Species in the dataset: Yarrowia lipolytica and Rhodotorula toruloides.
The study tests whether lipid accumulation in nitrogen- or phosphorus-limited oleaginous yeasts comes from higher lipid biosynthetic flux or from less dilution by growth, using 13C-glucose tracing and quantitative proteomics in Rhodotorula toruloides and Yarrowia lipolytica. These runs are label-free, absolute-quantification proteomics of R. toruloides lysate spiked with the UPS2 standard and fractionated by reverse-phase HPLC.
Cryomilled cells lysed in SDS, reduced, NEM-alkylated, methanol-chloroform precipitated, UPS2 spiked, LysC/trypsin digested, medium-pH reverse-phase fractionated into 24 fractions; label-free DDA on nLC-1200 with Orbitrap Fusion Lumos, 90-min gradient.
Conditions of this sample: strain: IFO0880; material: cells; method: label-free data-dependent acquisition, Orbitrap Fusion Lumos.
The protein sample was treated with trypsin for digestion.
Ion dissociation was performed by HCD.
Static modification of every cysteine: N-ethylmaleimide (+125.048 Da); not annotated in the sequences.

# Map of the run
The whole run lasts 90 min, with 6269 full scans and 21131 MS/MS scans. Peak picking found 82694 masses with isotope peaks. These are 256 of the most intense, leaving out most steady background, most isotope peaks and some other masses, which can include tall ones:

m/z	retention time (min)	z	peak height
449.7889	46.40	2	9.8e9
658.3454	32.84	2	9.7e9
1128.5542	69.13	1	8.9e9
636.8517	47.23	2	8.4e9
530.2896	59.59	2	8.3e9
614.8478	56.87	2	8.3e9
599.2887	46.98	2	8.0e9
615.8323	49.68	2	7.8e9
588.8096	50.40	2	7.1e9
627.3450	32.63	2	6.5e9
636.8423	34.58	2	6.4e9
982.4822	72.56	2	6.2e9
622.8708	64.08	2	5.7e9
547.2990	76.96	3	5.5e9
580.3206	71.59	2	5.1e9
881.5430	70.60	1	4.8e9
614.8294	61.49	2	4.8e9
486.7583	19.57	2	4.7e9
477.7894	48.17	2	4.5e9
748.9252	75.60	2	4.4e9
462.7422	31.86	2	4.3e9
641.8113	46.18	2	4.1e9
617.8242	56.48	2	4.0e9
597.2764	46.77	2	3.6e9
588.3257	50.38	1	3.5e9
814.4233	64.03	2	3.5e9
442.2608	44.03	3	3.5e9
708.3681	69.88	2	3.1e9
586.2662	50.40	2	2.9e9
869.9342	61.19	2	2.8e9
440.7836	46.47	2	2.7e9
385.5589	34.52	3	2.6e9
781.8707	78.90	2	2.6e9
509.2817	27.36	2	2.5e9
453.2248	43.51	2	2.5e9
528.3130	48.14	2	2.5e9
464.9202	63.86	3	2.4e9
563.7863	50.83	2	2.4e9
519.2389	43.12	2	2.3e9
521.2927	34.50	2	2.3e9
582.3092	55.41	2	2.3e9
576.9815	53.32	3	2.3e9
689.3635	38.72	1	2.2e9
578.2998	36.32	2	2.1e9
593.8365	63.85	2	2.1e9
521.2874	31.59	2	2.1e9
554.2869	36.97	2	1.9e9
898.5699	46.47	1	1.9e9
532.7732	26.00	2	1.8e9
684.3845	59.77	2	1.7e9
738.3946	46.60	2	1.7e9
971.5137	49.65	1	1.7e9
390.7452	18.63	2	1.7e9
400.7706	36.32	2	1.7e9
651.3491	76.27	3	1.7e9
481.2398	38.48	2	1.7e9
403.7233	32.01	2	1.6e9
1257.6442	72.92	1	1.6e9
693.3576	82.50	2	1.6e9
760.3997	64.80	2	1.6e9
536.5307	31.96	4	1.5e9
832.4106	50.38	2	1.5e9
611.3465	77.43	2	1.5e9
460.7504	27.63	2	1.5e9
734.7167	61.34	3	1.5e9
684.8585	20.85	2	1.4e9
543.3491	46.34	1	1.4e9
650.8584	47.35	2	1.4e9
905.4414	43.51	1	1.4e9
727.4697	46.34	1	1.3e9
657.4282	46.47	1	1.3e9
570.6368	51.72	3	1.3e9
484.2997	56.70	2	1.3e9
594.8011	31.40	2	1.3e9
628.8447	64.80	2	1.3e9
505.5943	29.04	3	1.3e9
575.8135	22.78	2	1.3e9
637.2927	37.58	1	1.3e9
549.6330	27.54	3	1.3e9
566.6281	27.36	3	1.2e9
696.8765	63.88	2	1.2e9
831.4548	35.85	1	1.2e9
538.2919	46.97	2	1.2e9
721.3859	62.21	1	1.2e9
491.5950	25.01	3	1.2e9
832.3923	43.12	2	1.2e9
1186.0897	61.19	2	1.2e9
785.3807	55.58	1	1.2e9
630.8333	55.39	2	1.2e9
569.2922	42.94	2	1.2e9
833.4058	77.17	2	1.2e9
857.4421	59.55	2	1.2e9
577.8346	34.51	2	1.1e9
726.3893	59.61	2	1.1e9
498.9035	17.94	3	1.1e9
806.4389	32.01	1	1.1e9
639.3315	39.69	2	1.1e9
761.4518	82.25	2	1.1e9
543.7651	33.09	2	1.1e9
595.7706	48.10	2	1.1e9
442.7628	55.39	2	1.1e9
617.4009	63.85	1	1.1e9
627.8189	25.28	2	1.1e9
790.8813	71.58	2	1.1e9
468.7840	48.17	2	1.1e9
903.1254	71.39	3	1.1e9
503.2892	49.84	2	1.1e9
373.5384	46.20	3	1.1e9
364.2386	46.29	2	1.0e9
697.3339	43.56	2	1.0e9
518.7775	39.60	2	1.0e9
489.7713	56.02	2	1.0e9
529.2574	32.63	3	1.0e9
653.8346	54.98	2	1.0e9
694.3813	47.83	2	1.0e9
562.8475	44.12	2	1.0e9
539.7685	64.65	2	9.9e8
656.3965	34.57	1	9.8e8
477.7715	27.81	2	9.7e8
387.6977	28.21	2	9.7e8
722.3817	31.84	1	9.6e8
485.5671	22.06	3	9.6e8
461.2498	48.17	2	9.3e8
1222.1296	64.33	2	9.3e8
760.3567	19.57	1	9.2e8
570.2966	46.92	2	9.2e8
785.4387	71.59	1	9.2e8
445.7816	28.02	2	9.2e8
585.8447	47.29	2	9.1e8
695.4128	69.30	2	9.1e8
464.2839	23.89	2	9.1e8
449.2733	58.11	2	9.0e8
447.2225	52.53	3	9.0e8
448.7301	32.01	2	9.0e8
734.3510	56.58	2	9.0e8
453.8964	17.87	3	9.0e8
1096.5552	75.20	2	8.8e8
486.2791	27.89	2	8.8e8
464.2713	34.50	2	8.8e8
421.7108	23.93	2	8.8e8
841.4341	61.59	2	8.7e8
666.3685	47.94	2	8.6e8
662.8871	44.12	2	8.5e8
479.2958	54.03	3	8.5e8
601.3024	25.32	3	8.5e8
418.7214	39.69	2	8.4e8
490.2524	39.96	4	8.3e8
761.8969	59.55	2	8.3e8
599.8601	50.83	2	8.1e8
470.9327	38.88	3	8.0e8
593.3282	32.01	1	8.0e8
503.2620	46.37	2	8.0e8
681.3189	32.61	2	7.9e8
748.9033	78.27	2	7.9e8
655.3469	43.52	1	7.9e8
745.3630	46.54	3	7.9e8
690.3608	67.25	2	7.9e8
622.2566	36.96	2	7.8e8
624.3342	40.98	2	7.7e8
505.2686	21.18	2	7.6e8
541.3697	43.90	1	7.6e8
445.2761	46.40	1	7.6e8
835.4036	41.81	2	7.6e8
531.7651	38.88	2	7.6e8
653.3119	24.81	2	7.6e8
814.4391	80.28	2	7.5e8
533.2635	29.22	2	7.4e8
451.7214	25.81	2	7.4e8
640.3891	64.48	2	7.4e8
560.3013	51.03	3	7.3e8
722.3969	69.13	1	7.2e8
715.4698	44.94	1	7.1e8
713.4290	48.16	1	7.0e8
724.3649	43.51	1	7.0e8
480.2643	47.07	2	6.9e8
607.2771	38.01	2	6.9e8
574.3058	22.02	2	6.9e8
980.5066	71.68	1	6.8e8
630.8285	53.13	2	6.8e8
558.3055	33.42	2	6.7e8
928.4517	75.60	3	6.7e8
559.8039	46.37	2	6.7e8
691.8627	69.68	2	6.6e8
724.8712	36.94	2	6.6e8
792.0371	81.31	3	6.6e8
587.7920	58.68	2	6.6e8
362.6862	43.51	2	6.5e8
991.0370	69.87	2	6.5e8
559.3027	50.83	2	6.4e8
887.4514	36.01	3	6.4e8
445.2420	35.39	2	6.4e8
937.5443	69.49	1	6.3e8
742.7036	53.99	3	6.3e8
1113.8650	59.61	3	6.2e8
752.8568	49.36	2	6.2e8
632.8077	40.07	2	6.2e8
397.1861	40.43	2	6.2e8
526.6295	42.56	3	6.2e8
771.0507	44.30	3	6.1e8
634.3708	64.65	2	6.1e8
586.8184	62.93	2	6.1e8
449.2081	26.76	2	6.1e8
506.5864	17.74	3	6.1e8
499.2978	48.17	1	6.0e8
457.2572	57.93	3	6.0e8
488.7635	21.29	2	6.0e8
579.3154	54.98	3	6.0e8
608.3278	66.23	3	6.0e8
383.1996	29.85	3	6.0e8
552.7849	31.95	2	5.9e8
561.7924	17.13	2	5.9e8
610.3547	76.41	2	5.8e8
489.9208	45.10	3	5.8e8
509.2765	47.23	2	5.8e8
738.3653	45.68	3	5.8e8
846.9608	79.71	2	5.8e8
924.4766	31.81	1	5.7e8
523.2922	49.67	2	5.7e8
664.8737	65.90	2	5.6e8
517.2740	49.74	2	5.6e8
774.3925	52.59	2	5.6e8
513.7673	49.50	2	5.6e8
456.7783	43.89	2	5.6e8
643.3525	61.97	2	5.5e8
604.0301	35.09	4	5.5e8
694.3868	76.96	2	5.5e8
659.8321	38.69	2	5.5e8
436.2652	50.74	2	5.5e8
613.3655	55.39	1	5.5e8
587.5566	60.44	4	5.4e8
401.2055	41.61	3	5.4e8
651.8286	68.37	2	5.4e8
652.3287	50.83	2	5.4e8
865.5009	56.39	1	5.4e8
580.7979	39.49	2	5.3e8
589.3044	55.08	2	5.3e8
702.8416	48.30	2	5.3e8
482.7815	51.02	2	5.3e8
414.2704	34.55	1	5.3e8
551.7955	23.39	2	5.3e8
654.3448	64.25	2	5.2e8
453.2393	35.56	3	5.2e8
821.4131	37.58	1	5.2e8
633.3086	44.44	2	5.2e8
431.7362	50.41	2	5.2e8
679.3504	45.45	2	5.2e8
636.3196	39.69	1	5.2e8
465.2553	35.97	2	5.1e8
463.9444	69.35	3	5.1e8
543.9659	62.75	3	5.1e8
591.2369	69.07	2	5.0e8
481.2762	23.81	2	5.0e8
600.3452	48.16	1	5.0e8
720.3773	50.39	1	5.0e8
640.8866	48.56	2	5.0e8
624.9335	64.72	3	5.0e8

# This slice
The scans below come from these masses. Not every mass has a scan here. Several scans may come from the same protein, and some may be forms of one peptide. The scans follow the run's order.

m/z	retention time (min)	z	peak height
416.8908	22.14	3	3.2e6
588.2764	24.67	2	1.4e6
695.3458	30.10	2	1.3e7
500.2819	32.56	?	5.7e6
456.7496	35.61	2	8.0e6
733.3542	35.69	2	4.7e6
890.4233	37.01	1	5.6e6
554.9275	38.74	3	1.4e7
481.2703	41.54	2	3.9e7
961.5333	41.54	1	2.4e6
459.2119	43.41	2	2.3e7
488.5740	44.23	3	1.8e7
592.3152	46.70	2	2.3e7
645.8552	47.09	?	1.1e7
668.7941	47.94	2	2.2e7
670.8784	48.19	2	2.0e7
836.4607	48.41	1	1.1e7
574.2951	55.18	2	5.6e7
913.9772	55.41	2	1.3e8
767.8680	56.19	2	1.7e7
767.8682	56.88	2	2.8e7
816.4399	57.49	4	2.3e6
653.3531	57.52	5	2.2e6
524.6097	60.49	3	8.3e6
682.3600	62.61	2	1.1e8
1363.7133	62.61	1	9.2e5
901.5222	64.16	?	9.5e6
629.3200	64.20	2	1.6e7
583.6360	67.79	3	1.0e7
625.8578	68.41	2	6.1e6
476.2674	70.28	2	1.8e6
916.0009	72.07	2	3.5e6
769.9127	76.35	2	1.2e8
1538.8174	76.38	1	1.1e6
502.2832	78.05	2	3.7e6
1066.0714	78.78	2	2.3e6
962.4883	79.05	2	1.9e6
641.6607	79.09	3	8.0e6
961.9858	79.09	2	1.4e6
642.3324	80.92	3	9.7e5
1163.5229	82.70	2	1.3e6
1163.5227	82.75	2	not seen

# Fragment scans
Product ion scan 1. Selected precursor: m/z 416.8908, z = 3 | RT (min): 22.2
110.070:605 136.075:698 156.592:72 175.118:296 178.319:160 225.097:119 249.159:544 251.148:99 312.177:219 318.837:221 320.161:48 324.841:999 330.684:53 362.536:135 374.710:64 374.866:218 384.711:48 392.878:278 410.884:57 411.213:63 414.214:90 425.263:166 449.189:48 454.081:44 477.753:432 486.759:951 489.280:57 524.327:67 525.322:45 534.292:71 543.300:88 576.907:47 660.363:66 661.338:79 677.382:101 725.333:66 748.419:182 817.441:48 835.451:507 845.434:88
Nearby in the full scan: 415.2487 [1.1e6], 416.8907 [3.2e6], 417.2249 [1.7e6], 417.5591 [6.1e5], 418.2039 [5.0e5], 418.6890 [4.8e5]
Fragment annotation: 110.070 H immonium | 136.075 Y immonium | 156.592 y2++ | 175.118 y1+ | 225.097 HS internal | 249.159 a2+ | 251.148 IH internal | 312.177 y2+ | 324.841 y8+++ | 330.684 y5-NH3++ | 362.536 y9+++ | 374.710 y6++ | 410.884 prec-H2O+++ | 411.213 prec-NH3+++ | 414.214 b3+ | 425.263 y3+ | 449.189 HSAH[+15.9949] internal | 477.753 y8-H2O++ | 486.759 y8++ | 524.327 y4+ | 534.292 y9-H2O++ | 543.300 y9++ | 677.382 y5+ | 725.333 b6+ | 748.419 y6+ | 817.441 y7-H2O+ | 835.451 y7+
Possible sequences:
1. YIHSAH[+15.9949]VLHR 90%
Source protein: Mitogen-activated protein kinase (AAT19DRAFT_15052, A0A2T0A9Q7)

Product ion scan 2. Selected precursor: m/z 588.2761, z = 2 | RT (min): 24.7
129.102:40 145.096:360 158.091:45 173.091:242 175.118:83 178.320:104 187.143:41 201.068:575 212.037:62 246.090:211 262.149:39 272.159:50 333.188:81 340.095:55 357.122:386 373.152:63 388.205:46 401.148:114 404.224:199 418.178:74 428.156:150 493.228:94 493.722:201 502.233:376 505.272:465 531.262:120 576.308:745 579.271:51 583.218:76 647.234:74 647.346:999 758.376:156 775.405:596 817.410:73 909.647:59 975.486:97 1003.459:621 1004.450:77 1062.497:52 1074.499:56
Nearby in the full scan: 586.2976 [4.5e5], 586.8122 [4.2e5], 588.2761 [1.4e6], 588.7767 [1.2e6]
Fragment annotation: 145.096 a2+ | 158.091 y1-NH3+ | 173.091 b2+ | 175.118 y1+ | 262.149 y2+ | 333.188 y3+ | 357.122 CQ internal | 373.152 a3+ | 388.205 y8++ | 401.148 b3+ | 404.224 y4+ | 428.156 ACQ internal | 493.228 y9-H2O++ | 493.722 y9-NH3++ | 502.233 y9++ | 505.272 y5+ | 576.308 y6+ | 579.271 prec-H2O++ | 583.218 b5-NH3+ | 647.346 y7+ | 758.376 y8-NH3+ | 775.405 y8+ | 1003.459 y9+ | 1074.499 y10+
Possible sequences:
1. TACQAATAASR 99%
Source protein: lipoyl(octanoyl) transferase (FGENESH: predicted gene_6.302, A0A0K3CCN3)

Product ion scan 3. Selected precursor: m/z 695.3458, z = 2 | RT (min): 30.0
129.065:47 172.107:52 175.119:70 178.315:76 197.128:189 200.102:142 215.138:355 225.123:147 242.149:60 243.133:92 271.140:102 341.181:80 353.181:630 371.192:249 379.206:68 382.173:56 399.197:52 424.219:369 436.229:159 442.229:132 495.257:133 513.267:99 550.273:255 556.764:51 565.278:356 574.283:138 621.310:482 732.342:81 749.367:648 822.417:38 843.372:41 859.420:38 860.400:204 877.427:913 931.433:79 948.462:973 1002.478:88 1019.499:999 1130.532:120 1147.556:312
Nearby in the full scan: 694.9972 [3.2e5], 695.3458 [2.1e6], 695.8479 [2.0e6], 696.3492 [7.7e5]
Fragment annotation: 172.107 QA-CO internal | 175.119 y1+ | 200.102 QA internal | 215.138 a2+ | 225.123 b2-H2O+ | 242.149 IQ internal | 243.133 b2+ | 271.140 QAA internal | 353.181 b3-H2O+ | 371.192 b3+ | 379.206 y3+ | 399.197 QAAQ internal | 424.219 b4-H2O+ | 436.229 y4+ | 442.229 b4+ | 495.257 b5-H2O+ | 513.267 b5+ | 550.273 y5+ | 574.283 y11++ | 621.310 y6+ | 732.342 y7-NH3+ | 749.367 y7+ | 822.417 b8-H2O+ | 860.400 y8-NH3+ | 877.427 y8+ | 931.433 y9-NH3+ | 948.462 y9+ | 1002.478 y10-NH3+ | 1019.499 y10+ | 1130.532 y11-NH3+ | 1147.556 y11+
Possible sequences:
1. EIQAAQQANGGFR 99%
Source protein: TBP-associated factor 12 (FGENESH: predicted gene_11.317, A0A0K3CNB7)

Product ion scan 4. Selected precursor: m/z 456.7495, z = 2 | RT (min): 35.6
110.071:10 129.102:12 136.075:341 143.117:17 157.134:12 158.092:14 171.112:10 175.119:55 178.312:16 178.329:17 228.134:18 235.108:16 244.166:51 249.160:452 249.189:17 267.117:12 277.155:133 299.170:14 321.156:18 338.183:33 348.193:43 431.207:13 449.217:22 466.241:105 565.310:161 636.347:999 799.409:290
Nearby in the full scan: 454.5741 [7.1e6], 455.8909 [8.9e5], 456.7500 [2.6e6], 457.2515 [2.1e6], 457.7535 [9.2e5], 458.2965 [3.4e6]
Fragment annotation: 136.075 Y immonium | 143.117 AV-CO internal | 158.092 y1-NH3+ | 171.112 AV internal | 175.119 y1+ | 228.134 VQ internal | 235.108 YA internal | 249.160 a2+ | 277.155 b2+ | 299.170 AVQ internal | 321.156 y2-NH3+ | 338.183 y2+ | 348.193 b3+ | 449.217 y3-NH3+ | 466.241 y3+ | 565.310 y4+ | 636.347 y5+ | 799.409 y6+
Possible sequences:
1. LYAVQYR 99%
Source protein: SEC7 domain-containing protein (AAT19DRAFT_16261, A0A2T0A663)

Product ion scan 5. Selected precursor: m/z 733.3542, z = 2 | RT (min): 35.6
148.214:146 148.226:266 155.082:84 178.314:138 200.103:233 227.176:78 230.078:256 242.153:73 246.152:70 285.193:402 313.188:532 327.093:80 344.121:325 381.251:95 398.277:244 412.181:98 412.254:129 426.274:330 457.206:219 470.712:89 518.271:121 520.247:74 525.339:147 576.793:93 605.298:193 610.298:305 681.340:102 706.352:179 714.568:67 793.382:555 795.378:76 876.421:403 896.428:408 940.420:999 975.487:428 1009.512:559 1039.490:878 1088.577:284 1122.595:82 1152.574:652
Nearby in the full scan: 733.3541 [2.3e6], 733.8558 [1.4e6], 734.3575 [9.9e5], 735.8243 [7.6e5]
Fragment annotation: 230.078 b2+ | 327.093 b3-NH3+ | 344.121 b3+ | 457.206 b4+ | 610.298 y5+ | 681.340 y6+ | 795.378 y7+ | 896.428 y8+ | 1009.512 y9+ | 1122.595 y10+
Possible sequences:
1. DNNIITNAPHTQQ 99%
Source protein: glycine dehydrogenase (aminomethyl-transferring) (AAT19DRAFT_10205, A0A2T0A010)

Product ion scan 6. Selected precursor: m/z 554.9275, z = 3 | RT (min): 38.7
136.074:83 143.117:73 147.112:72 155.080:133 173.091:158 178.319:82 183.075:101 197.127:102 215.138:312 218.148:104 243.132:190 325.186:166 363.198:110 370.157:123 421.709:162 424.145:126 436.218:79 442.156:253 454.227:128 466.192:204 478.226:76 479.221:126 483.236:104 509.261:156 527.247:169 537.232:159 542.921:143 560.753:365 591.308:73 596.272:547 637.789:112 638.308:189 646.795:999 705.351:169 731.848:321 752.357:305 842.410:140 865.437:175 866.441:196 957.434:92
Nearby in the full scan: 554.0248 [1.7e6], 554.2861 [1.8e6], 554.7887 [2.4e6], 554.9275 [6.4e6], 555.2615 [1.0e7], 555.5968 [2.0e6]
Fragment annotation: 136.074 Y immonium | 173.091 a2+ | 183.075 b2-H2O+ | 197.127 LT-H2O internal | 215.138 LT internal | 363.198 y3+ | 421.709 y7++ | 454.227 b5-H2O+ | 478.226 y4+ | 479.221 y8++ | 560.753 y9++ | 591.308 y5+ | 596.272 y10++ | 637.789 y11-H2O++ | 646.795 y11++ | 705.351 y6+ | 731.848 y13++ | 842.410 y7+ | 957.434 y8+
Possible sequences:
1. EAGLTAYN[+0.9840]HNLDTSR 99%
Source protein: biotin synthase (RHTO0S_03e03840g, A0A061ALU0)

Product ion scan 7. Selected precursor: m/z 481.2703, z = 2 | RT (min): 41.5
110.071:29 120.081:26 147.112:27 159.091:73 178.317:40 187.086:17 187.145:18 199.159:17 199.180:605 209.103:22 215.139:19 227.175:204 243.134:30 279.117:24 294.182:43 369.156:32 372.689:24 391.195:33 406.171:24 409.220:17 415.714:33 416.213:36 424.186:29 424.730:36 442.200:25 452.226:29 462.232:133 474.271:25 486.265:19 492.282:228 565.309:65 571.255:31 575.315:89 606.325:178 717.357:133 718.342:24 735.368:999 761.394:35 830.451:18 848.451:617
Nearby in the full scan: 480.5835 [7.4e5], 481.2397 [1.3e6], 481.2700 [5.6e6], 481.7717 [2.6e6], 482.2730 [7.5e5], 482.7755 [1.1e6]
Fragment annotation: 120.081 F immonium | 147.112 y1+ | 199.180 a2+ | 215.139 LE-CO internal | 227.175 b2+ | 243.134 LE internal | 294.182 y2+ | 416.213 y7-NH3++ | 424.730 y7++ | 474.271 y4-H2O+ | 492.282 y4+ | 606.325 y5+ | 717.357 y6-H2O+ | 718.342 y6-NH3+ | 735.368 y6+ | 848.451 y7+
Possible sequences:
1. ILENPTFK 99%
Source protein: Transcription initiation factor IIA subunit 2 (FGENESH: predicted gene_10.39, A0A061ADZ3)

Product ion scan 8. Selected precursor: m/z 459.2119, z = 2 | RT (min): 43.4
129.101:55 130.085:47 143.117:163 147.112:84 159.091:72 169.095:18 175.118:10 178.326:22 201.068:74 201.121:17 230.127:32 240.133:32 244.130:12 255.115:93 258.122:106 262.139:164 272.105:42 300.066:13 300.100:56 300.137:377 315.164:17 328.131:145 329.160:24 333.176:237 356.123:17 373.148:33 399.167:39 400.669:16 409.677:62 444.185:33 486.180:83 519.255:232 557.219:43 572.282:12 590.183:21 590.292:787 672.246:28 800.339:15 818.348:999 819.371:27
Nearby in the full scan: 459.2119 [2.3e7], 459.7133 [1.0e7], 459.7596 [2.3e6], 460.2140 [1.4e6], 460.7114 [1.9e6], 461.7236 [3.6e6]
Fragment annotation: 129.101 y1-H2O+ | 130.085 y1-NH3+ | 147.112 y1+ | 159.091 W immonium | 230.127 AW-CO internal | 244.130 y2-H2O+ | 258.122 AW internal | 262.139 y2+ | 272.105 CA-CO internal | 300.100 CA internal | 300.137 a2+ | 315.164 y3-H2O+ | 328.131 b2+ | 329.160 AWA internal | 333.176 y3+ | 373.148 WAD internal | 399.167 b3+ | 400.669 y6-H2O++ | 409.677 y6++ | 444.185 AWAD internal | 486.180 CAW internal | 519.255 y4+ | 557.219 CAWA internal | 572.282 y5-H2O+ | 590.292 y5+ | 800.339 y6-H2O+ | 818.348 y6+
Possible sequences:
1. VCAWADK 99%
Source protein: Proteophosphoglycan ppg4 (AAT19DRAFT_10993, A0A2S9ZYJ9)

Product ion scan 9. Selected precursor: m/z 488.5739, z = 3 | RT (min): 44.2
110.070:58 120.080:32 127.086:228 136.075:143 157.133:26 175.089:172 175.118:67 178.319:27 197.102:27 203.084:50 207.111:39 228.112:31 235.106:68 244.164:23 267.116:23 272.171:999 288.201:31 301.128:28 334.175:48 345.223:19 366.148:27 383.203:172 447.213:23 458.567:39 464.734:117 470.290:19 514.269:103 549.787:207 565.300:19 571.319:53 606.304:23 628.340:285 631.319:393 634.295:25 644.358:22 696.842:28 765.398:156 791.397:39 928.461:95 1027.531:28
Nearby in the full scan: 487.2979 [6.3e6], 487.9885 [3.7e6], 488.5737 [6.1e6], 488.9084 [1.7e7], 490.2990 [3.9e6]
Fragment annotation: 110.070 H immonium | 136.075 Y immonium | 175.089 a2+ | 175.118 y1+ | 203.084 b2+ | 207.111 YA-CO internal | 235.106 YA internal | 288.201 y2+ | 301.128 YH internal | 334.175 YAV internal | 345.223 y3+ | 366.148 b3+ | 383.203 y7++ | 464.734 y8++ | 514.269 y9++ | 549.787 y10++ | 571.319 y5+ | 628.340 y6+ | 631.319 y11++ | 696.842 y12++ | 765.398 y7+ | 928.461 y8+ | 1027.531 y9+
Possible sequences:
1. AMYAVYHGPEGLR 99%
Source protein: glycine dehydrogenase (aminomethyl-transferring) (AAT19DRAFT_10205, A0A2T0A010)

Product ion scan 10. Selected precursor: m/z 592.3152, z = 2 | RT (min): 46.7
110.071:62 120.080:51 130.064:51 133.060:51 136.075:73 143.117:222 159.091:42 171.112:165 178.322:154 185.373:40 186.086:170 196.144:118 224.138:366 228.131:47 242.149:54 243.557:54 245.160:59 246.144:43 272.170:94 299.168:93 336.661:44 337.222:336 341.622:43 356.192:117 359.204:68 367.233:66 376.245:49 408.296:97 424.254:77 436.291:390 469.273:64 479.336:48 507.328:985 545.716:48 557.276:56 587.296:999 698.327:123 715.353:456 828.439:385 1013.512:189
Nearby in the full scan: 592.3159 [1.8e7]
Fragment annotation: 143.117 a2+ | 171.112 b2+ | 186.086 GQ internal | 228.131 b3+ | 242.149 QL internal | 272.170 y2+ | 299.168 LGQ internal | 356.192 b4+ | 359.204 y3+ | 469.273 b5+ | 587.296 y5+ | 698.327 y6-NH3+ | 715.353 y6+ | 828.439 y7+ | 1013.512 y9+
Possible sequences:
1. GLGQLQPMSPR 99%
Source protein: Calcium-transporting ATPase (RHTO0S_04e05534g, A0A061AQS3)

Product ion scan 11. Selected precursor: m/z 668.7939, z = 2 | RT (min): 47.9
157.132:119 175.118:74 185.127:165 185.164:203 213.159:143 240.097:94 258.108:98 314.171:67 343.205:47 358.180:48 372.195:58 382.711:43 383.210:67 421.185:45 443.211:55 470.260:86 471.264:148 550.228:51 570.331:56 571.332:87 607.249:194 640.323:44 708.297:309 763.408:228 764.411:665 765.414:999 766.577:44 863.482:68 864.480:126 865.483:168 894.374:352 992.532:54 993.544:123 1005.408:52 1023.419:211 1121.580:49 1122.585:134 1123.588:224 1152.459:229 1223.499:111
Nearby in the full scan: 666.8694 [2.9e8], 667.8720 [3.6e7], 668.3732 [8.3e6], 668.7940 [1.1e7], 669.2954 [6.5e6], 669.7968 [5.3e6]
Fragment annotation: 157.132 a2+ | 175.118 y1+ | 185.127 b2+ | 314.171 b3+ | 421.185 y3+ | 443.211 b4+ | 550.228 y4+ | 607.249 y5+ | 708.297 y6+ | 894.374 y7+ | 1005.408 y8-H2O+ | 1023.419 y8+ | 1152.459 y9+ | 1223.499 y10+
Possible sequences:
1. LAEEWTGEMDR 99%
Source protein: Uncharacterized protein (FGENESH: predicted gene_13.15, A0A0K3CL06)

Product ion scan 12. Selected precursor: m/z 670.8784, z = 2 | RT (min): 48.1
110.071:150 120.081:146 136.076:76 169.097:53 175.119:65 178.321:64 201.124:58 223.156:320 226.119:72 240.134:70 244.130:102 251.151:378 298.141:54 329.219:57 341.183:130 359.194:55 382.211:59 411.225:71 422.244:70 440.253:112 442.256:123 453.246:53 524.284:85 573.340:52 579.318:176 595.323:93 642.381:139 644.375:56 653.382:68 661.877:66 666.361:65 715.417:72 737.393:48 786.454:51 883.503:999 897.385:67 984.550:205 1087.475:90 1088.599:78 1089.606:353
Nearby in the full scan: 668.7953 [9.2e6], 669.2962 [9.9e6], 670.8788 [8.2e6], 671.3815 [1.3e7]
Fragment annotation: 201.124 y2-NH3+ | 226.119 b3-H2O+ | 240.134 PAA internal | 244.130 b3+ | 341.183 TPAA internal | 359.194 GSLT internal | 382.211 PAAAA internal | 440.253 b5-H2O+ | 442.256 y11++ | 453.246 PAAAAA internal | 573.340 y7+ | 644.375 y8+ | 661.877 prec-H2O++ | 715.417 y9+ | 786.454 y10+ | 883.503 y11+ | 984.550 y12+
Possible sequences:
1. VGSLTPAAAAAAAAAK 90%
Source protein: SEC7 domain-containing protein (AAT19DRAFT_16261, A0A2T0A663)

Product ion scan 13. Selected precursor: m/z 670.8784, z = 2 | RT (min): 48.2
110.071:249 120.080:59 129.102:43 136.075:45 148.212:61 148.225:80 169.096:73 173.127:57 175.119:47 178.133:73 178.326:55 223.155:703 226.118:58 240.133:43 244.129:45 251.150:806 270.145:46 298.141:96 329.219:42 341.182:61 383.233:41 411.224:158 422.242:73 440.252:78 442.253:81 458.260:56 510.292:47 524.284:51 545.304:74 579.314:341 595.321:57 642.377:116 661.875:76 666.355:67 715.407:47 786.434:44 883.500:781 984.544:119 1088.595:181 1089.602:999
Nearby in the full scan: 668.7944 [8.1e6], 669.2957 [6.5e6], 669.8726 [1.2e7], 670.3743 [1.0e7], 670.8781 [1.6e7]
Same precursor as scan 12 and at about the same time. Recurring here: scan 12's b3+, y9+, y11+, y11++ and y12+.
Fragment annotation: 129.102 a2+ | 226.118 b3-H2O+ | 240.133 PAA internal | 244.129 b3+ | 270.145 TPA internal | 341.182 TPAA internal | 440.252 b5-H2O+ | 442.253 y11++ | 458.260 b5+ | 661.875 prec-H2O++ | 715.407 y9+ | 883.500 y11+ | 984.544 y12+
Possible sequences:
1. VGSLTPAAAAAAAAAK 90%
Source protein: SEC7 domain-containing protein (AAT19DRAFT_16261, A0A2T0A663)

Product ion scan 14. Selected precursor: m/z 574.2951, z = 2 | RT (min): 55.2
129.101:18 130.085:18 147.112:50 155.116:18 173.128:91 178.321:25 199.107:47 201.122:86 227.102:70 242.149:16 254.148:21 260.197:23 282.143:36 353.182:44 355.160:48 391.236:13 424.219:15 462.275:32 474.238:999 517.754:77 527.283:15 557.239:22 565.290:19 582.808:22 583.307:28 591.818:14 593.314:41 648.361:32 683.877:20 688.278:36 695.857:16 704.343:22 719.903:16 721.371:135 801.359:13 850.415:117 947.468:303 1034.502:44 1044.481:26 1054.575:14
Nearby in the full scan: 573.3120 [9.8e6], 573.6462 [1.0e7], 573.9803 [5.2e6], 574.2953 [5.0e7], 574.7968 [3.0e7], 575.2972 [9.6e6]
Fragment annotation: 129.101 y1-H2O+ | 130.085 y1-NH3+ | 147.112 y1+ | 173.128 a2+ | 199.107 PE-CO internal | 201.122 b2+ | 227.102 PE internal | 260.197 y2+ | 355.160 PEQ internal | 391.236 y3+ | 462.275 y4+ | 474.238 y8++ | 517.754 y9++ | 557.239 PEQMA internal | 565.290 prec-H2O++ | 593.314 y5+ | 688.278 PEQMAM internal | 704.343 y6-NH3+ | 721.371 y6+ | 850.415 y7+ | 947.468 y8+ | 1034.502 y9+
Possible sequences:
1. LSPEQMAMLK 99%
Source protein: TBP-associated factor 12 (FGENESH: predicted gene_11.317, A0A0K3CNB7)

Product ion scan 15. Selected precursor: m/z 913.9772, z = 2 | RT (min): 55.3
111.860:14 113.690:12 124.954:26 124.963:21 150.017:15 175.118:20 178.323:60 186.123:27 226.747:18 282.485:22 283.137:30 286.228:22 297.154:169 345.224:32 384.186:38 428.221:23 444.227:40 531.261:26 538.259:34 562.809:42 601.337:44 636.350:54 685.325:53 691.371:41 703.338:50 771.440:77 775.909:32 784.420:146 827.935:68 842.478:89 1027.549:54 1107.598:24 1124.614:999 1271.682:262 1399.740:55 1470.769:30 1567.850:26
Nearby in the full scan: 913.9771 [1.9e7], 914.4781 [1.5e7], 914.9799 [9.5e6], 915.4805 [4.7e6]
Fragment annotation: 175.118 y1+ | 283.137 PGQ internal | 297.154 PAQ internal | 345.224 y3+ | 384.186 SPAQ internal | 538.259 b6-H2O+ | 562.809 y12++ | 601.337 y6+ | 636.350 y13++ | 685.325 b7-H2O+ | 703.338 b7+ | 771.440 y8+ | 775.909 y16-NH3++ | 784.420 y16++ | 827.935 y17++ | 842.478 y9+ | 1027.549 y11+ | 1107.598 y12-NH3+ | 1124.614 y12+ | 1271.682 y13+ | 1399.740 y14+ | 1470.769 y15+ | 1567.850 y16+
Possible sequences:
1. TASPAQFPGQAGLGAQGIR 99%
Source protein: TBP-associated factor 12 (FGENESH: predicted gene_11.317, A0A0K3CNB7)

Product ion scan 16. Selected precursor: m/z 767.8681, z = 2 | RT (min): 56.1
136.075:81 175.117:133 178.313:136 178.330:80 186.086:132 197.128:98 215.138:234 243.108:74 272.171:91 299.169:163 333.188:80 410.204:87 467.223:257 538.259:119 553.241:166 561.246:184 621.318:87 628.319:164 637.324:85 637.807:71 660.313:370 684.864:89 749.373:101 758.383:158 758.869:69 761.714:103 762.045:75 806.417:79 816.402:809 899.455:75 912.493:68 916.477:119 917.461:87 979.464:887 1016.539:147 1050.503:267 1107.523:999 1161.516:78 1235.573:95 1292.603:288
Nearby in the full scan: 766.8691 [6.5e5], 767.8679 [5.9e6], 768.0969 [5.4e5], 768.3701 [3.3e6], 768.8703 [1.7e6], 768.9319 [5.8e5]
Fragment annotation: 136.075 Y immonium | 175.117 y1+ | 186.086 GQ internal | 215.138 a2+ | 243.108 GQG internal | 299.169 LGQ internal | 333.188 y3+ | 410.204 b4-H2O+ | 467.223 b5-H2O+ | 538.259 b6-H2O+ | 561.246 y4+ | 660.313 y5+ | 758.869 prec-H2O++ | 816.402 y7+ | 979.464 y8+ | 1050.503 y9+ | 1107.523 y10+ | 1235.573 y11+ | 1292.603 y12+
Possible sequences:
1. ELGQGAYGVVCSAR 99%
Source protein: Mitogen-activated protein kinase (AAT19DRAFT_15052, A0A2T0A9Q7)

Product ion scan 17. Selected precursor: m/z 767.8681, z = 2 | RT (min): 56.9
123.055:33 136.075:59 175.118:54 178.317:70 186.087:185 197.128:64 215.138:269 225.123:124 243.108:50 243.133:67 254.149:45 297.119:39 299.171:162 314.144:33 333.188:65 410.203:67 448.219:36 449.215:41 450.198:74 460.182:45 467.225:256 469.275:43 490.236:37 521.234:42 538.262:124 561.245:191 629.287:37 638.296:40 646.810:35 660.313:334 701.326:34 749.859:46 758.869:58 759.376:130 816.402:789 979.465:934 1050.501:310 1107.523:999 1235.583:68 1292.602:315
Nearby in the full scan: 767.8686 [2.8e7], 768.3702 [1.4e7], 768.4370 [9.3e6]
The same precursor as scan 16. Recurring here: scan 16's y4+, y5+, y7+, y8+, y9+, y10+, y11+ and y12+.
Fragment annotation: 136.075 Y immonium | 175.118 y1+ | 186.087 GQ internal | 215.138 a2+ | 225.123 b2-H2O+ | 243.108 GQG internal | 243.133 b2+ | 299.171 LGQ internal | 314.144 GQGA internal | 333.188 y3+ | 410.203 b4-H2O+ | 467.225 b5-H2O+ | 490.236 y8++ | 538.262 b6-H2O+ | 561.245 y4+ | 638.296 y12-NH3++ | 646.810 y12++ | 660.313 y5+ | 701.326 b7-H2O+ | 758.869 prec-H2O++ | 759.376 y6+ | 816.402 y7+ | 979.465 y8+ | 1050.501 y9+ | 1107.523 y10+ | 1235.583 y11+ | 1292.602 y12+
Possible sequences:
1. ELGQGAYGVVCSAR 99%
Source protein: Mitogen-activated protein kinase (AAT19DRAFT_15052, A0A2T0A9Q7)

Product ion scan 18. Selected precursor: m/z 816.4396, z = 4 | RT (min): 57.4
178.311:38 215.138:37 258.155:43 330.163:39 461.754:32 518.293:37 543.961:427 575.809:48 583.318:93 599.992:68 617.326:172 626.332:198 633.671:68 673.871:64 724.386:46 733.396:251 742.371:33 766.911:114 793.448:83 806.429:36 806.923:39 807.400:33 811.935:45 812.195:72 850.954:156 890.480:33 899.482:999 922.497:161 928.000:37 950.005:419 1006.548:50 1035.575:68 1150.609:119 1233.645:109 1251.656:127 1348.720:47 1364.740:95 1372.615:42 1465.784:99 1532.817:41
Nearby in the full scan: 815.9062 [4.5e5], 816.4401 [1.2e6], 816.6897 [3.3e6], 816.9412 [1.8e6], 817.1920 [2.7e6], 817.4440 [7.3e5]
Fragment annotation: 215.138 TI internal | 258.155 b2+ | 330.163 LDT internal | 461.754 b8++ | 518.293 b9++ | 543.961 y16+++ | 575.809 b10++ | 583.318 b5+ | 599.992 y18+++ | 617.326 b11-H2O++ | 626.332 b11++ | 633.671 y19+++ | 673.871 b12-H2O++ | 724.386 b13-H2O++ | 733.396 b13++ | 766.911 y15++ | 793.448 b7+ | 806.429 y16-H2O++ | 806.923 y16-NH3++ | 811.935 prec-H2O++++ | 850.954 y17++ | 890.480 y18-H2O++ | 899.482 y18++ | 922.497 b8+ | 950.005 y19++ | 1035.575 b9+ | 1150.609 b10+ | 1233.645 b11-H2O+ | 1251.656 b11+ | 1348.720 y13+ | 1364.740 b12+ | 1465.784 b13+ | 1532.817 y15+
Possible sequences:
1. TRPVEPIELDTITPAPPSPAHSRPATPSSLK 90%
Source protein: MFS monocarboxylate transporter (FGENESH: predicted gene_9.60, A0A0K3CIU9)

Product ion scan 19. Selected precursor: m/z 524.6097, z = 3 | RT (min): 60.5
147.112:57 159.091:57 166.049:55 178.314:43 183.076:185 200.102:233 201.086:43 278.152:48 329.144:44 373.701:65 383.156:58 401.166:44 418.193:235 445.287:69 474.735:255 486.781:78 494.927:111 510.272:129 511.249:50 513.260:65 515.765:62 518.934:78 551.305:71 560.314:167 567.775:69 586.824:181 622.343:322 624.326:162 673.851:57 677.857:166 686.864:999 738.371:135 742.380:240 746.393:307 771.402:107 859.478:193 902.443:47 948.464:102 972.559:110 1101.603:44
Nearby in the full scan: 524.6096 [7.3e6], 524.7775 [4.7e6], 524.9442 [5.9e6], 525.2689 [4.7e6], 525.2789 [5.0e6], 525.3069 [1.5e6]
Fragment annotation: 147.112 y1+ | 159.091 W immonium | 183.076 b2-NH3+ | 200.102 b2+ | 201.086 EA internal | 329.144 b3+ | 373.701 y6++ | 383.156 b4-NH3+ | 401.166 EAAE internal | 445.287 y4+ | 486.781 y8++ | 518.934 prec-NH3+++ | 551.305 y9++ | 560.314 y5+ | 586.824 y10++ | 622.343 y11++ | 677.857 y12-H2O++ | 686.864 y12++ | 742.380 y13-NH3++ | 746.393 y6+ | 859.478 y7+ | 972.559 y8+ | 1101.603 y9+
Possible sequences:
1. AQEAAELLWDAARK 99%
Source protein: Cytoplasmic protein (FGENESH: predicted gene_11.43, A0A0K3CR56)

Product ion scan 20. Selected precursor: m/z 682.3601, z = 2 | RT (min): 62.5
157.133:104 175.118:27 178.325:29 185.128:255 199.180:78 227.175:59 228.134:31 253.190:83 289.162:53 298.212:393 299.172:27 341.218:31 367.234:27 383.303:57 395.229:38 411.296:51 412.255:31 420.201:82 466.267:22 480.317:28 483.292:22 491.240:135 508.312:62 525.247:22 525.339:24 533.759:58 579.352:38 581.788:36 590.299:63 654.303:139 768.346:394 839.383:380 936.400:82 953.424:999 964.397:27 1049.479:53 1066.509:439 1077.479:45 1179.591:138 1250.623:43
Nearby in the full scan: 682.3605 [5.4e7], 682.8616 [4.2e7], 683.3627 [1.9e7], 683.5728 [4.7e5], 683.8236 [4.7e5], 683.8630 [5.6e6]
Fragment annotation: 157.133 a2+ | 175.118 y1+ | 185.128 b2+ | 199.180 LL-CO internal | 227.175 LL internal | 228.134 LN internal | 289.162 y2+ | 298.212 b3+ | 299.172 LNA internal | 341.218 LLN internal | 383.303 a4+ | 411.296 b4+ | 412.255 ALLN internal | 420.201 y3+ | 491.240 y4+ | 508.312 b5-NH3+ | 525.247 y9-NH3++ | 525.339 b5+ | 533.759 y9++ | 579.352 b6-NH3+ | 581.788 y10-NH3++ | 590.299 y10++ | 654.303 y5+ | 768.346 y6+ | 839.383 y7+ | 936.400 y8-NH3+ | 953.424 y8+ | 1049.479 y9-NH3+ | 1066.509 y9+ | 1179.591 y10+ | 1250.623 y11+
Possible sequences:
1. LALLNANYAMNR 99%
Source protein: glycine dehydrogenase (aminomethyl-transferring) (AAT19DRAFT_10205, A0A2T0A010)

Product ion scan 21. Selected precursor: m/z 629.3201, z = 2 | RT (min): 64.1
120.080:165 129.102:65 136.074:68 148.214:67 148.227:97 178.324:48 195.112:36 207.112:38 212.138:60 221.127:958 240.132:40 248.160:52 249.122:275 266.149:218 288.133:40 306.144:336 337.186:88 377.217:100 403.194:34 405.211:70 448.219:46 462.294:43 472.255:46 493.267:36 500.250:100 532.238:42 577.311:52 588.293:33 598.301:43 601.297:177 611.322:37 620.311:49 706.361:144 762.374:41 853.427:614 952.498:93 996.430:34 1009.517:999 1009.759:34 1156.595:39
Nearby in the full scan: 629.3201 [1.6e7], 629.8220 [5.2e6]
Fragment annotation: 120.080 F immonium | 129.102 y1-H2O+ | 221.127 a2+ | 248.160 y2+ | 249.122 b2+ | 288.133 b3-H2O+ | 306.144 b3+ | 377.217 a4+ | 405.211 b4+ | 462.294 y4+ | 577.311 y5+ | 620.311 prec-H2O++ | 706.361 y6+ | 853.427 y7+ | 952.498 y8+ | 1009.517 y9+ | 1156.595 y10+
Possible sequences:
1. TFGVFEDTITK 99%
Source protein: glycine dehydrogenase (aminomethyl-transferring) (AAT19DRAFT_10205, A0A2T0A010)

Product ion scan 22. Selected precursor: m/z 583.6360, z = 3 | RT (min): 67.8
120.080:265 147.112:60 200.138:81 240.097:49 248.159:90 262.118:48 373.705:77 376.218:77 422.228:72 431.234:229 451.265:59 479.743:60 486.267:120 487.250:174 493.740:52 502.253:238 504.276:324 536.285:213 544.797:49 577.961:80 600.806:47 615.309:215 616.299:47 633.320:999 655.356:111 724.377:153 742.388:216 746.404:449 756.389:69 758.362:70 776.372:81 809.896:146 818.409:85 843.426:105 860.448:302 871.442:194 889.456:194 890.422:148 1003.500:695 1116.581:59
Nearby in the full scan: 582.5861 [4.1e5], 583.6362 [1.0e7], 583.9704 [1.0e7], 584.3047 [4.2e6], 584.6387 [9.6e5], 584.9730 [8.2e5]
Fragment annotation: 120.080 F immonium | 147.112 y1+ | 248.159 y2+ | 262.118 FN internal | 373.705 y6++ | 376.218 y3+ | 451.265 b4+ | 486.267 y4-H2O+ | 487.250 y4-NH3+ | 493.740 b9-NH3++ | 502.253 b9++ | 504.276 y4+ | 577.961 prec-NH3+++ | 615.309 y5-H2O+ | 616.299 y5-NH3+ | 633.320 y5+ | 655.356 b6+ | 724.377 b7-H2O+ | 742.388 b7+ | 746.404 y6+ | 809.896 y14-NH3++ | 818.409 y14++ | 843.426 y7-NH3+ | 860.448 y7+ | 871.442 b8-H2O+ | 889.456 b8+ | 1003.500 b9+ | 1116.581 b10+
Possible sequences:
1. ISLHGFSFNIEQQTK 99%
Source protein: lipoyl(octanoyl) transferase (FGENESH: predicted gene_6.302, A0A0K3CCN3)

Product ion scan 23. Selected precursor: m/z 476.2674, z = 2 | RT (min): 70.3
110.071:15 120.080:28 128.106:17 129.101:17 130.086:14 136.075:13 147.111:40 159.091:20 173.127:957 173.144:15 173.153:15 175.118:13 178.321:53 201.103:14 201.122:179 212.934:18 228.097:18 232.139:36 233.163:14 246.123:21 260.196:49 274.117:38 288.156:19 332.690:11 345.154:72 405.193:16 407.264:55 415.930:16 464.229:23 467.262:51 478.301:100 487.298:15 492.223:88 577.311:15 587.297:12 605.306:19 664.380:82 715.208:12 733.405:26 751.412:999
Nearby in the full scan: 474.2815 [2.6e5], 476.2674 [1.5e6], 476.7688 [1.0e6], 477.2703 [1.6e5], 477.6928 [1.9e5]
Fragment annotation: 120.080 F immonium | 129.101 y1-H2O+ | 130.086 y1-NH3+ | 147.111 y1+ | 159.091 W immonium | 173.127 a2+ | 201.122 b2+ | 246.123 SW-CO internal | 260.196 y2+ | 274.117 SW internal | 288.156 b3+ | 332.690 y5++ | 345.154 SWA internal | 405.193 WAF internal | 407.264 y3+ | 467.262 prec-H2O++ | 478.301 y4+ | 492.223 SWAF internal | 664.380 y5+ | 733.405 y6-H2O+ | 751.412 y6+
Possible sequences:
1. SISWAFIK 99%
Source protein: glycine dehydrogenase (aminomethyl-transferring) (AAT19DRAFT_10205, A0A2T0A010)

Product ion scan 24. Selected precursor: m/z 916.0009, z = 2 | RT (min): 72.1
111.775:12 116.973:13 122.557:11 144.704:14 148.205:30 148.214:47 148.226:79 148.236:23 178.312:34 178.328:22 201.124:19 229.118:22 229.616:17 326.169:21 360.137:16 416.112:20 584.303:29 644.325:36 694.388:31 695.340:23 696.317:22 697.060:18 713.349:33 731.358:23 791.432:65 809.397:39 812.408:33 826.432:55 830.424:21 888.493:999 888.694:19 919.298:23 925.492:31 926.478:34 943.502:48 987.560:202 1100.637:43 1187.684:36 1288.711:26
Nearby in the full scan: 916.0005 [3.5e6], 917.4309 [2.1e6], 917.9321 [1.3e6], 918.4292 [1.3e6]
Fragment annotation: 201.124 a2+ | 229.118 b2+ | 326.169 PVE internal | 644.325 b6+ | 694.388 y6+ | 713.349 b7-H2O+ | 731.358 b7+ | 791.432 y7+ | 826.432 b8-H2O+ | 888.493 y8+ | 925.492 b9-H2O+ | 926.478 b9-NH3+ | 943.502 b9+ | 987.560 y9+ | 1100.637 y10+ | 1187.684 y11+ | 1288.711 y12+
Possible sequences:
1. DLISNTSIVPPPPPVER 99%
Source protein: FGENESH: predicted gene_6.475 protein (FGENESH: predicted gene_6.475, A0A0K3CGH3)

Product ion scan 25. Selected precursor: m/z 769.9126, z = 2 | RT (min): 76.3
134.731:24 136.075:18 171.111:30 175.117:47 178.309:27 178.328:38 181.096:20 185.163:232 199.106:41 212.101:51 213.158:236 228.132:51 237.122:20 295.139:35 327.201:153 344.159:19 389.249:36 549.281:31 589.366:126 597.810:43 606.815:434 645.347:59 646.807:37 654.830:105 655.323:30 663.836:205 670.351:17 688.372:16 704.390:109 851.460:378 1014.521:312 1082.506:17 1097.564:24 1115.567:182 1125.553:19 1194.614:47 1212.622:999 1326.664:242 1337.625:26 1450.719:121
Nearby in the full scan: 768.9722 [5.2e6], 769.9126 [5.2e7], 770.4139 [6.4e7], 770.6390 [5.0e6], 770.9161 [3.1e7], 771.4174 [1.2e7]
Fragment annotation: 136.075 Y immonium | 171.111 PT-CO internal | 175.117 y1+ | 181.096 PT-H2O internal | 185.163 a2+ | 199.106 PT internal | 212.101 NP internal | 213.158 b2+ | 228.132 LN internal | 327.201 b3+ | 389.249 y3+ | 549.281 y9-H2O++ | 589.366 y5+ | 597.810 y10-H2O++ | 606.815 y10++ | 654.830 y11-H2O++ | 655.323 y11-NH3++ | 663.836 y11++ | 670.351 b6-H2O+ | 704.390 y6+ | 851.460 y7+ | 1014.521 y8+ | 1097.564 y9-H2O+ | 1115.567 y9+ | 1194.614 y10-H2O+ | 1212.622 y10+ | 1326.664 y11+
Possible sequences:
1. VLNPTYFDSLTIR 99%
Source protein: glycine dehydrogenase (aminomethyl-transferring) (AAT19DRAFT_10205, A0A2T0A010)

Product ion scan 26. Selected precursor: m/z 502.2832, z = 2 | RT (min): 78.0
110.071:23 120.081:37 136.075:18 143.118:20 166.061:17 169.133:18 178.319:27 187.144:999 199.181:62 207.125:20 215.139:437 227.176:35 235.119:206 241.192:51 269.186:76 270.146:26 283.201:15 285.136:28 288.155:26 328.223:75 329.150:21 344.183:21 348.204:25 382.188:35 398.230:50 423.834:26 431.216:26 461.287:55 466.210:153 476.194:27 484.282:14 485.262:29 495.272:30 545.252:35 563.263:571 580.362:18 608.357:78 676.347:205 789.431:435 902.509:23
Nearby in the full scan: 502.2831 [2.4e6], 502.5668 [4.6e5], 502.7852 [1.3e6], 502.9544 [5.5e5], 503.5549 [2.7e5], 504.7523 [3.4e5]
Fragment annotation: 110.071 H immonium | 120.081 F immonium | 136.075 Y immonium | 187.144 a2+ | 199.181 LI-CO internal | 207.125 PH-CO internal | 215.139 b2+ | 227.176 LI internal | 235.119 PH internal | 285.136 HF internal | 328.223 b3+ | 329.150 y2+ | 348.204 LPH internal | 382.188 PHF internal | 461.287 ILPH internal | 466.210 y3+ | 495.272 LPHF internal | 545.252 y4-H2O+ | 563.263 y4+ | 676.347 y5+ | 789.431 y6+ | 902.509 y7+
Possible sequences:
1. TLILPHFY 99%
Source protein: Proteophosphoglycan ppg4 (AAT19DRAFT_10993, A0A2S9ZYJ9)

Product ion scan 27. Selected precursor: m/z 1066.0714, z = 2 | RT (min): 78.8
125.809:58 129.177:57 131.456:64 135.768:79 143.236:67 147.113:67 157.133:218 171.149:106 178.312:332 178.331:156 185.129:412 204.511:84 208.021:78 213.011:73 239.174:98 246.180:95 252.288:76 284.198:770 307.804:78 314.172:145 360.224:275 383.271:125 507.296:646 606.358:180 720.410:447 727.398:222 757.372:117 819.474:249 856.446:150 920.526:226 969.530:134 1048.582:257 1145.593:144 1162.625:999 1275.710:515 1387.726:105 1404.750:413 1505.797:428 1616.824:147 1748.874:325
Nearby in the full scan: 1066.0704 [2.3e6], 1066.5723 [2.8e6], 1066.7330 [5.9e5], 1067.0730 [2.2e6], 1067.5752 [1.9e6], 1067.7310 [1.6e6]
Fragment annotation: 147.113 y1+ | 157.133 a2+ | 185.129 b2+ | 246.180 y2+ | 284.198 b3+ | 314.172 VVD internal | 360.224 y3+ | 383.271 b4+ | 507.296 y4+ | 606.358 y5+ | 720.410 y6+ | 727.398 b7+ | 819.474 y7+ | 856.446 b8+ | 920.526 y8+ | 969.530 b9+ | 1048.582 y9+ | 1145.593 y10-NH3+ | 1162.625 y10+ | 1275.710 y11+ | 1387.726 y12-NH3+ | 1404.750 y12+ | 1505.797 y13+ | 1616.824 y14-NH3+ | 1748.874 y15+
Possible sequences:
1. AIVVDQTEINQTVNVFNVK 99%
Source protein: Adenylyl cyclase-associated protein (AAT19DRAFT_15337, A0A2T0A6Z2)

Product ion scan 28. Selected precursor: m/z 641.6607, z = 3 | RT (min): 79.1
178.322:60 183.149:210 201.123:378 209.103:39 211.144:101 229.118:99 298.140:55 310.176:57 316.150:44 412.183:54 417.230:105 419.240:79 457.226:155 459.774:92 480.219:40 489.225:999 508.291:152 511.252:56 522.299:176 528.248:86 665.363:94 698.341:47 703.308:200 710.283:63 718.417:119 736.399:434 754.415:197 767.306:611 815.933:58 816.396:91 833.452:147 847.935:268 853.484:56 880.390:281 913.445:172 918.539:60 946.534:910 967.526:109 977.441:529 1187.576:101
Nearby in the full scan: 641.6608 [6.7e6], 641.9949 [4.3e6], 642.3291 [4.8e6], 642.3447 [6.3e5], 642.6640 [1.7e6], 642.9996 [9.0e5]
Fragment annotation: 183.149 PI-CO internal | 201.123 a2+ | 209.103 HA internal | 211.144 PI internal | 229.118 b2+ | 298.140 b3-H2O+ | 316.150 b3+ | 417.230 b8++ | 419.240 HAPI internal | 457.226 y8-CH4SO++ | 480.219 y8-H2O++ | 489.225 y8++ | 522.299 b10++ | 665.363 b6+ | 698.341 y12++ | 703.308 y6-CH4SO+ | 710.283 y5+ | 736.399 b7+ | 767.306 y6+ | 815.933 y15-CH4SO++ | 816.396 y7-CH4SO+ | 833.452 b8+ | 847.935 y15++ | 880.390 y7+ | 913.445 y8-CH4SO+ | 918.539 a9+ | 946.534 b9+ | 977.441 y8+ | 1187.576 y10+
Possible sequences:
1. DLSLVHAPIPLGSCTM[+15.9949]K 99%
Source protein: glycine dehydrogenase (aminomethyl-transferring) (AAT19DRAFT_10205, A0A2T0A010)

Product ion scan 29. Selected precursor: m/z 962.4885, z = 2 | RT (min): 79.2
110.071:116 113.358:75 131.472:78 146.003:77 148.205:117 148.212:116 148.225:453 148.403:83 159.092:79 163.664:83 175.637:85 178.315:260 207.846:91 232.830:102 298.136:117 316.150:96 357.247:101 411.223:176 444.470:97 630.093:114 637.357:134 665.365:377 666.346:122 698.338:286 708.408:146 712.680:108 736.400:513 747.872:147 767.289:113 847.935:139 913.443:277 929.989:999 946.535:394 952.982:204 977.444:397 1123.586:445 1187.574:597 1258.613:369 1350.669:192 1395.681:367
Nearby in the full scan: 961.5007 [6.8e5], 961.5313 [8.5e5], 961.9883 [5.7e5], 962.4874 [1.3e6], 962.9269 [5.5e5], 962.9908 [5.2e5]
Fragment annotation: 110.071 H immonium | 298.136 b3-H2O+ | 316.150 b3+ | 411.223 b4-H2O+ | 665.365 b6+ | 666.346 y12-CH4SO++ | 698.338 y12++ | 708.408 a7+ | 736.400 b7+ | 747.872 y13++ | 847.935 y15++ | 913.443 y8-CH4SO+ | 929.989 prec-CH4SO++ | 946.535 b9+ | 952.982 prec-H2O++ | 977.444 y8+ | 1123.586 y10-CH4SO+ | 1187.574 y10+ | 1258.613 y11+ | 1395.681 y12+
Possible sequences:
1. DLSLVHAPIPLGSCTM[+15.9949]K as its M+1 isotope 90%
Source protein: glycine dehydrogenase (aminomethyl-transferring) (AAT19DRAFT_10205, A0A2T0A010)

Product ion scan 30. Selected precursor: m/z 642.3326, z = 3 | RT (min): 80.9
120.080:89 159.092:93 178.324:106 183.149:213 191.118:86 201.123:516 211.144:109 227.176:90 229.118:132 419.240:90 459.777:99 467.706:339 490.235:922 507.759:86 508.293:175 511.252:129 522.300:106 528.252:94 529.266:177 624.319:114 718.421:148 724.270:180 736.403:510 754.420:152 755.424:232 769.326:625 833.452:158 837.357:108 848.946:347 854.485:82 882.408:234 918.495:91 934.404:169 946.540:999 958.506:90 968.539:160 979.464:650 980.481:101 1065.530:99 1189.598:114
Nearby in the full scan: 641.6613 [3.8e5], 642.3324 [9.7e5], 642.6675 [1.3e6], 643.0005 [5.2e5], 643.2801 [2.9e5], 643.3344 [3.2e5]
Fragment annotation: none made
Possible sequences: not identified

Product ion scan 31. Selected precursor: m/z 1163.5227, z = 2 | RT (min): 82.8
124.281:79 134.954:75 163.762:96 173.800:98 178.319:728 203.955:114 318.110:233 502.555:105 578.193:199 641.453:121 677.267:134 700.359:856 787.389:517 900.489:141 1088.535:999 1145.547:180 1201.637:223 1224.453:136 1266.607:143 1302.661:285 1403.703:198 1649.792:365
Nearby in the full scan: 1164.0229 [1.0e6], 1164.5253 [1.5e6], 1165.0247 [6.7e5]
Fragment annotation: 318.110 b3+ | 700.359 y6+ | 787.389 y7+ | 1088.535 y10+ | 1302.661 y12+ | 1403.703 y13+
Possible sequences:
1. AMDM[+15.9949]EVCTTLGMLSPEQAQK as its M+2 isotope 85%
Source protein: biotin synthase (RHTO0S_03e03840g, A0A061ALU0)

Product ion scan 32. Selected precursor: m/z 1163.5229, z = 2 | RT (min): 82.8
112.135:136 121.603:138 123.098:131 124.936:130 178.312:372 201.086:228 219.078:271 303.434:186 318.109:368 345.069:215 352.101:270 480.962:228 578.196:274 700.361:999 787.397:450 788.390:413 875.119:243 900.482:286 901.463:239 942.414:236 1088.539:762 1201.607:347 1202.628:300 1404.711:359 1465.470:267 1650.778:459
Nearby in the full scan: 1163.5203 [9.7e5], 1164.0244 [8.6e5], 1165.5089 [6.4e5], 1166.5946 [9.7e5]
Fragment annotation: 318.109 b3+ | 700.361 y6+ | 787.397 y7+ | 900.482 y8+ | 1088.539 y10+ | 1201.607 y11+
Possible sequences:
1. AMDM[+15.9949]EVCTTLGMLSPEQAQK as its M+2 isotope 65%
2. AM[+15.9949]DMEVCTTLGMLSPEQAQK as its M+2 isotope 25%
Source protein: biotin synthase (RHTO0S_03e03840g, A0A061ALU0)

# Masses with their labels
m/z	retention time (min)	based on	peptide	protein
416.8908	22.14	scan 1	YIHSAH[+15.9949]VLHR	Mitogen-activated protein kinase (A0A2T0A9Q7)
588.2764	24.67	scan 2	TACQAATAASR	lipoyl(octanoyl) transferase (A0A0K3CCN3)
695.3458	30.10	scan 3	EIQAAQQANGGFR	TBP-associated factor 12 (A0A0K3CNB7)
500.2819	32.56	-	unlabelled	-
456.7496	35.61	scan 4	LYAVQYR	SEC7 domain-containing protein (A0A2T0A663)
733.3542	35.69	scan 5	DNNIITNAPHTQQ	glycine dehydrogenase (aminomethyl-transferring) (A0A2T0A010)
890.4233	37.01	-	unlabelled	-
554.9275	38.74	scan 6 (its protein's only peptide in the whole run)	EAGLTAYN[+0.9840]HNLDTSR	biotin synthase (A0A061ALU0) (rests on one peptide)
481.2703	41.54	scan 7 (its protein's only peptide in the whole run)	ILENPTFK	Transcription initiation factor IIA subunit 2 (A0A061ADZ3) (rests on one peptide)
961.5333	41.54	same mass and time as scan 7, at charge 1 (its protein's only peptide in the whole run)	ILENPTFK	Transcription initiation factor IIA subunit 2 (A0A061ADZ3) (rests on one peptide)
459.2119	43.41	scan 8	VCAWADK	Proteophosphoglycan ppg4 (A0A2S9ZYJ9)
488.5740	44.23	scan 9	AMYAVYHGPEGLR	glycine dehydrogenase (aminomethyl-transferring) (A0A2T0A010)
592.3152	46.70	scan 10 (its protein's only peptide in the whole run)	GLGQLQPMSPR	Calcium-transporting ATPase (A0A061AQS3) (rests on one peptide)
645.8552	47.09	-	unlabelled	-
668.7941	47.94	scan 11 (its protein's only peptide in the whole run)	LAEEWTGEMDR	Uncharacterized protein (A0A0K3CL06) (rests on one peptide)
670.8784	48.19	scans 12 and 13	VGSLTPAAAAAAAAAK	SEC7 domain-containing protein (A0A2T0A663)
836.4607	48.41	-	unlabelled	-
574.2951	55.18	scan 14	LSPEQMAMLK	TBP-associated factor 12 (A0A0K3CNB7)
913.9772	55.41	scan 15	TASPAQFPGQAGLGAQGIR	TBP-associated factor 12 (A0A0K3CNB7)
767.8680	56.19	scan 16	ELGQGAYGVVCSAR	Mitogen-activated protein kinase (A0A2T0A9Q7)
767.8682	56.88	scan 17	ELGQGAYGVVCSAR	Mitogen-activated protein kinase (A0A2T0A9Q7)
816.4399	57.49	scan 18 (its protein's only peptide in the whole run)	TRPVEPIELDTITPAPPSPAHSRPATPSSLK	MFS monocarboxylate transporter (A0A0K3CIU9) (rests on one peptide)
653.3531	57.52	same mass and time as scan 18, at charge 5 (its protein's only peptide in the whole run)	TRPVEPIELDTITPAPPSPAHSRPATPSSLK	MFS monocarboxylate transporter (A0A0K3CIU9) (rests on one peptide)
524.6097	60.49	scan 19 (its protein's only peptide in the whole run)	AQEAAELLWDAARK	Cytoplasmic protein (A0A0K3CR56) (rests on one peptide)
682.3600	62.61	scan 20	LALLNANYAMNR	glycine dehydrogenase (aminomethyl-transferring) (A0A2T0A010)
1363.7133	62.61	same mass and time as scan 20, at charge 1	LALLNANYAMNR	glycine dehydrogenase (aminomethyl-transferring) (A0A2T0A010)
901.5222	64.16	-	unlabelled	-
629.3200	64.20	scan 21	TFGVFEDTITK	glycine dehydrogenase (aminomethyl-transferring) (A0A2T0A010)
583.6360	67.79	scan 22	ISLHGFSFNIEQQTK	lipoyl(octanoyl) transferase (A0A0K3CCN3)
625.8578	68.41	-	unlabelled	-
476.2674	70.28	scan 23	SISWAFIK	glycine dehydrogenase (aminomethyl-transferring) (A0A2T0A010)
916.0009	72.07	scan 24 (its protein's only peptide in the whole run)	DLISNTSIVPPPPPVER	FGENESH: predicted gene_6.475 protein (A0A0K3CGH3) (rests on one peptide)
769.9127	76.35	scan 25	VLNPTYFDSLTIR	glycine dehydrogenase (aminomethyl-transferring) (A0A2T0A010)
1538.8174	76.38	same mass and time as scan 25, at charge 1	VLNPTYFDSLTIR	glycine dehydrogenase (aminomethyl-transferring) (A0A2T0A010)
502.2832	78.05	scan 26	TLILPHFY	Proteophosphoglycan ppg4 (A0A2S9ZYJ9)
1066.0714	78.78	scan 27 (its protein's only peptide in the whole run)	AIVVDQTEINQTVNVFNVK	Adenylyl cyclase-associated protein (A0A2T0A6Z2) (rests on one peptide)
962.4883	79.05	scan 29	DLSLVHAPIPLGSCTM[+15.9949]K as its M+1 isotope	glycine dehydrogenase (aminomethyl-transferring) (A0A2T0A010)
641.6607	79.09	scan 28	DLSLVHAPIPLGSCTM[+15.9949]K	glycine dehydrogenase (aminomethyl-transferring) (A0A2T0A010)
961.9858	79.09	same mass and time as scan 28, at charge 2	DLSLVHAPIPLGSCTM[+15.9949]K	glycine dehydrogenase (aminomethyl-transferring) (A0A2T0A010)
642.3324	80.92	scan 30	unlabelled	-
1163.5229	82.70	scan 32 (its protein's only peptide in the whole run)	AMDM[+15.9949]EVCTTLGMLSPEQAQK as its M+2 isotope (site uncertain)	biotin synthase (A0A061ALU0) (rests on one peptide)
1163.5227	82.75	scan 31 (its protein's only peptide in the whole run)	AMDM[+15.9949]EVCTTLGMLSPEQAQK as its M+2 isotope	biotin synthase (A0A061ALU0) (rests on one peptide)

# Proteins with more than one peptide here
- Scans 1, 16 and 17: 2 peptides of Mitogen-activated protein kinase (AAT19DRAFT_15052, A0A2T0A9Q7). These scans cover residues 49-62 and 160-169 of its 469 residues.
- Scans 2 and 22: 2 peptides of lipoyl(octanoyl) transferase (FGENESH: predicted gene_6.302, A0A0K3CCN3). These scans cover residues 9-19 and 204-218 of its 308 residues.
- Scans 3, 14 and 15: 3 peptides of TBP-associated factor 12 (FGENESH: predicted gene_11.317, A0A0K3CNB7). These scans cover residues 150-159 and 329-360 of its 664 residues.
- Scans 4, 12 and 13: 2 peptides of SEC7 domain-containing protein (AAT19DRAFT_16261, A0A2T0A663). These scans cover residues 1215-1221 and 1250-1265 of its 1353 residues.
- Scans 5, 9, 20, 21, 23, 25, 28 and 29: 7 peptides of glycine dehydrogenase (aminomethyl-transferring) (AAT19DRAFT_10205, A0A2T0A010). These scans cover residues 409-421, 445-457, 597-613, 754-764, 861-868, 881-892 and 990-1002 of its 1061 residues.
- Scans 6, 31 and 32: 2 peptides of biotin synthase (RHTO0S_03e03840g, A0A061ALU0). These scans cover residues 171-190 and 193-207 of its 410 residues.
- Scans 8 and 26: 2 peptides of Proteophosphoglycan ppg4 (AAT19DRAFT_10993, A0A2S9ZYJ9). These scans cover residues 644-651 and 895-901 of its 944 residues.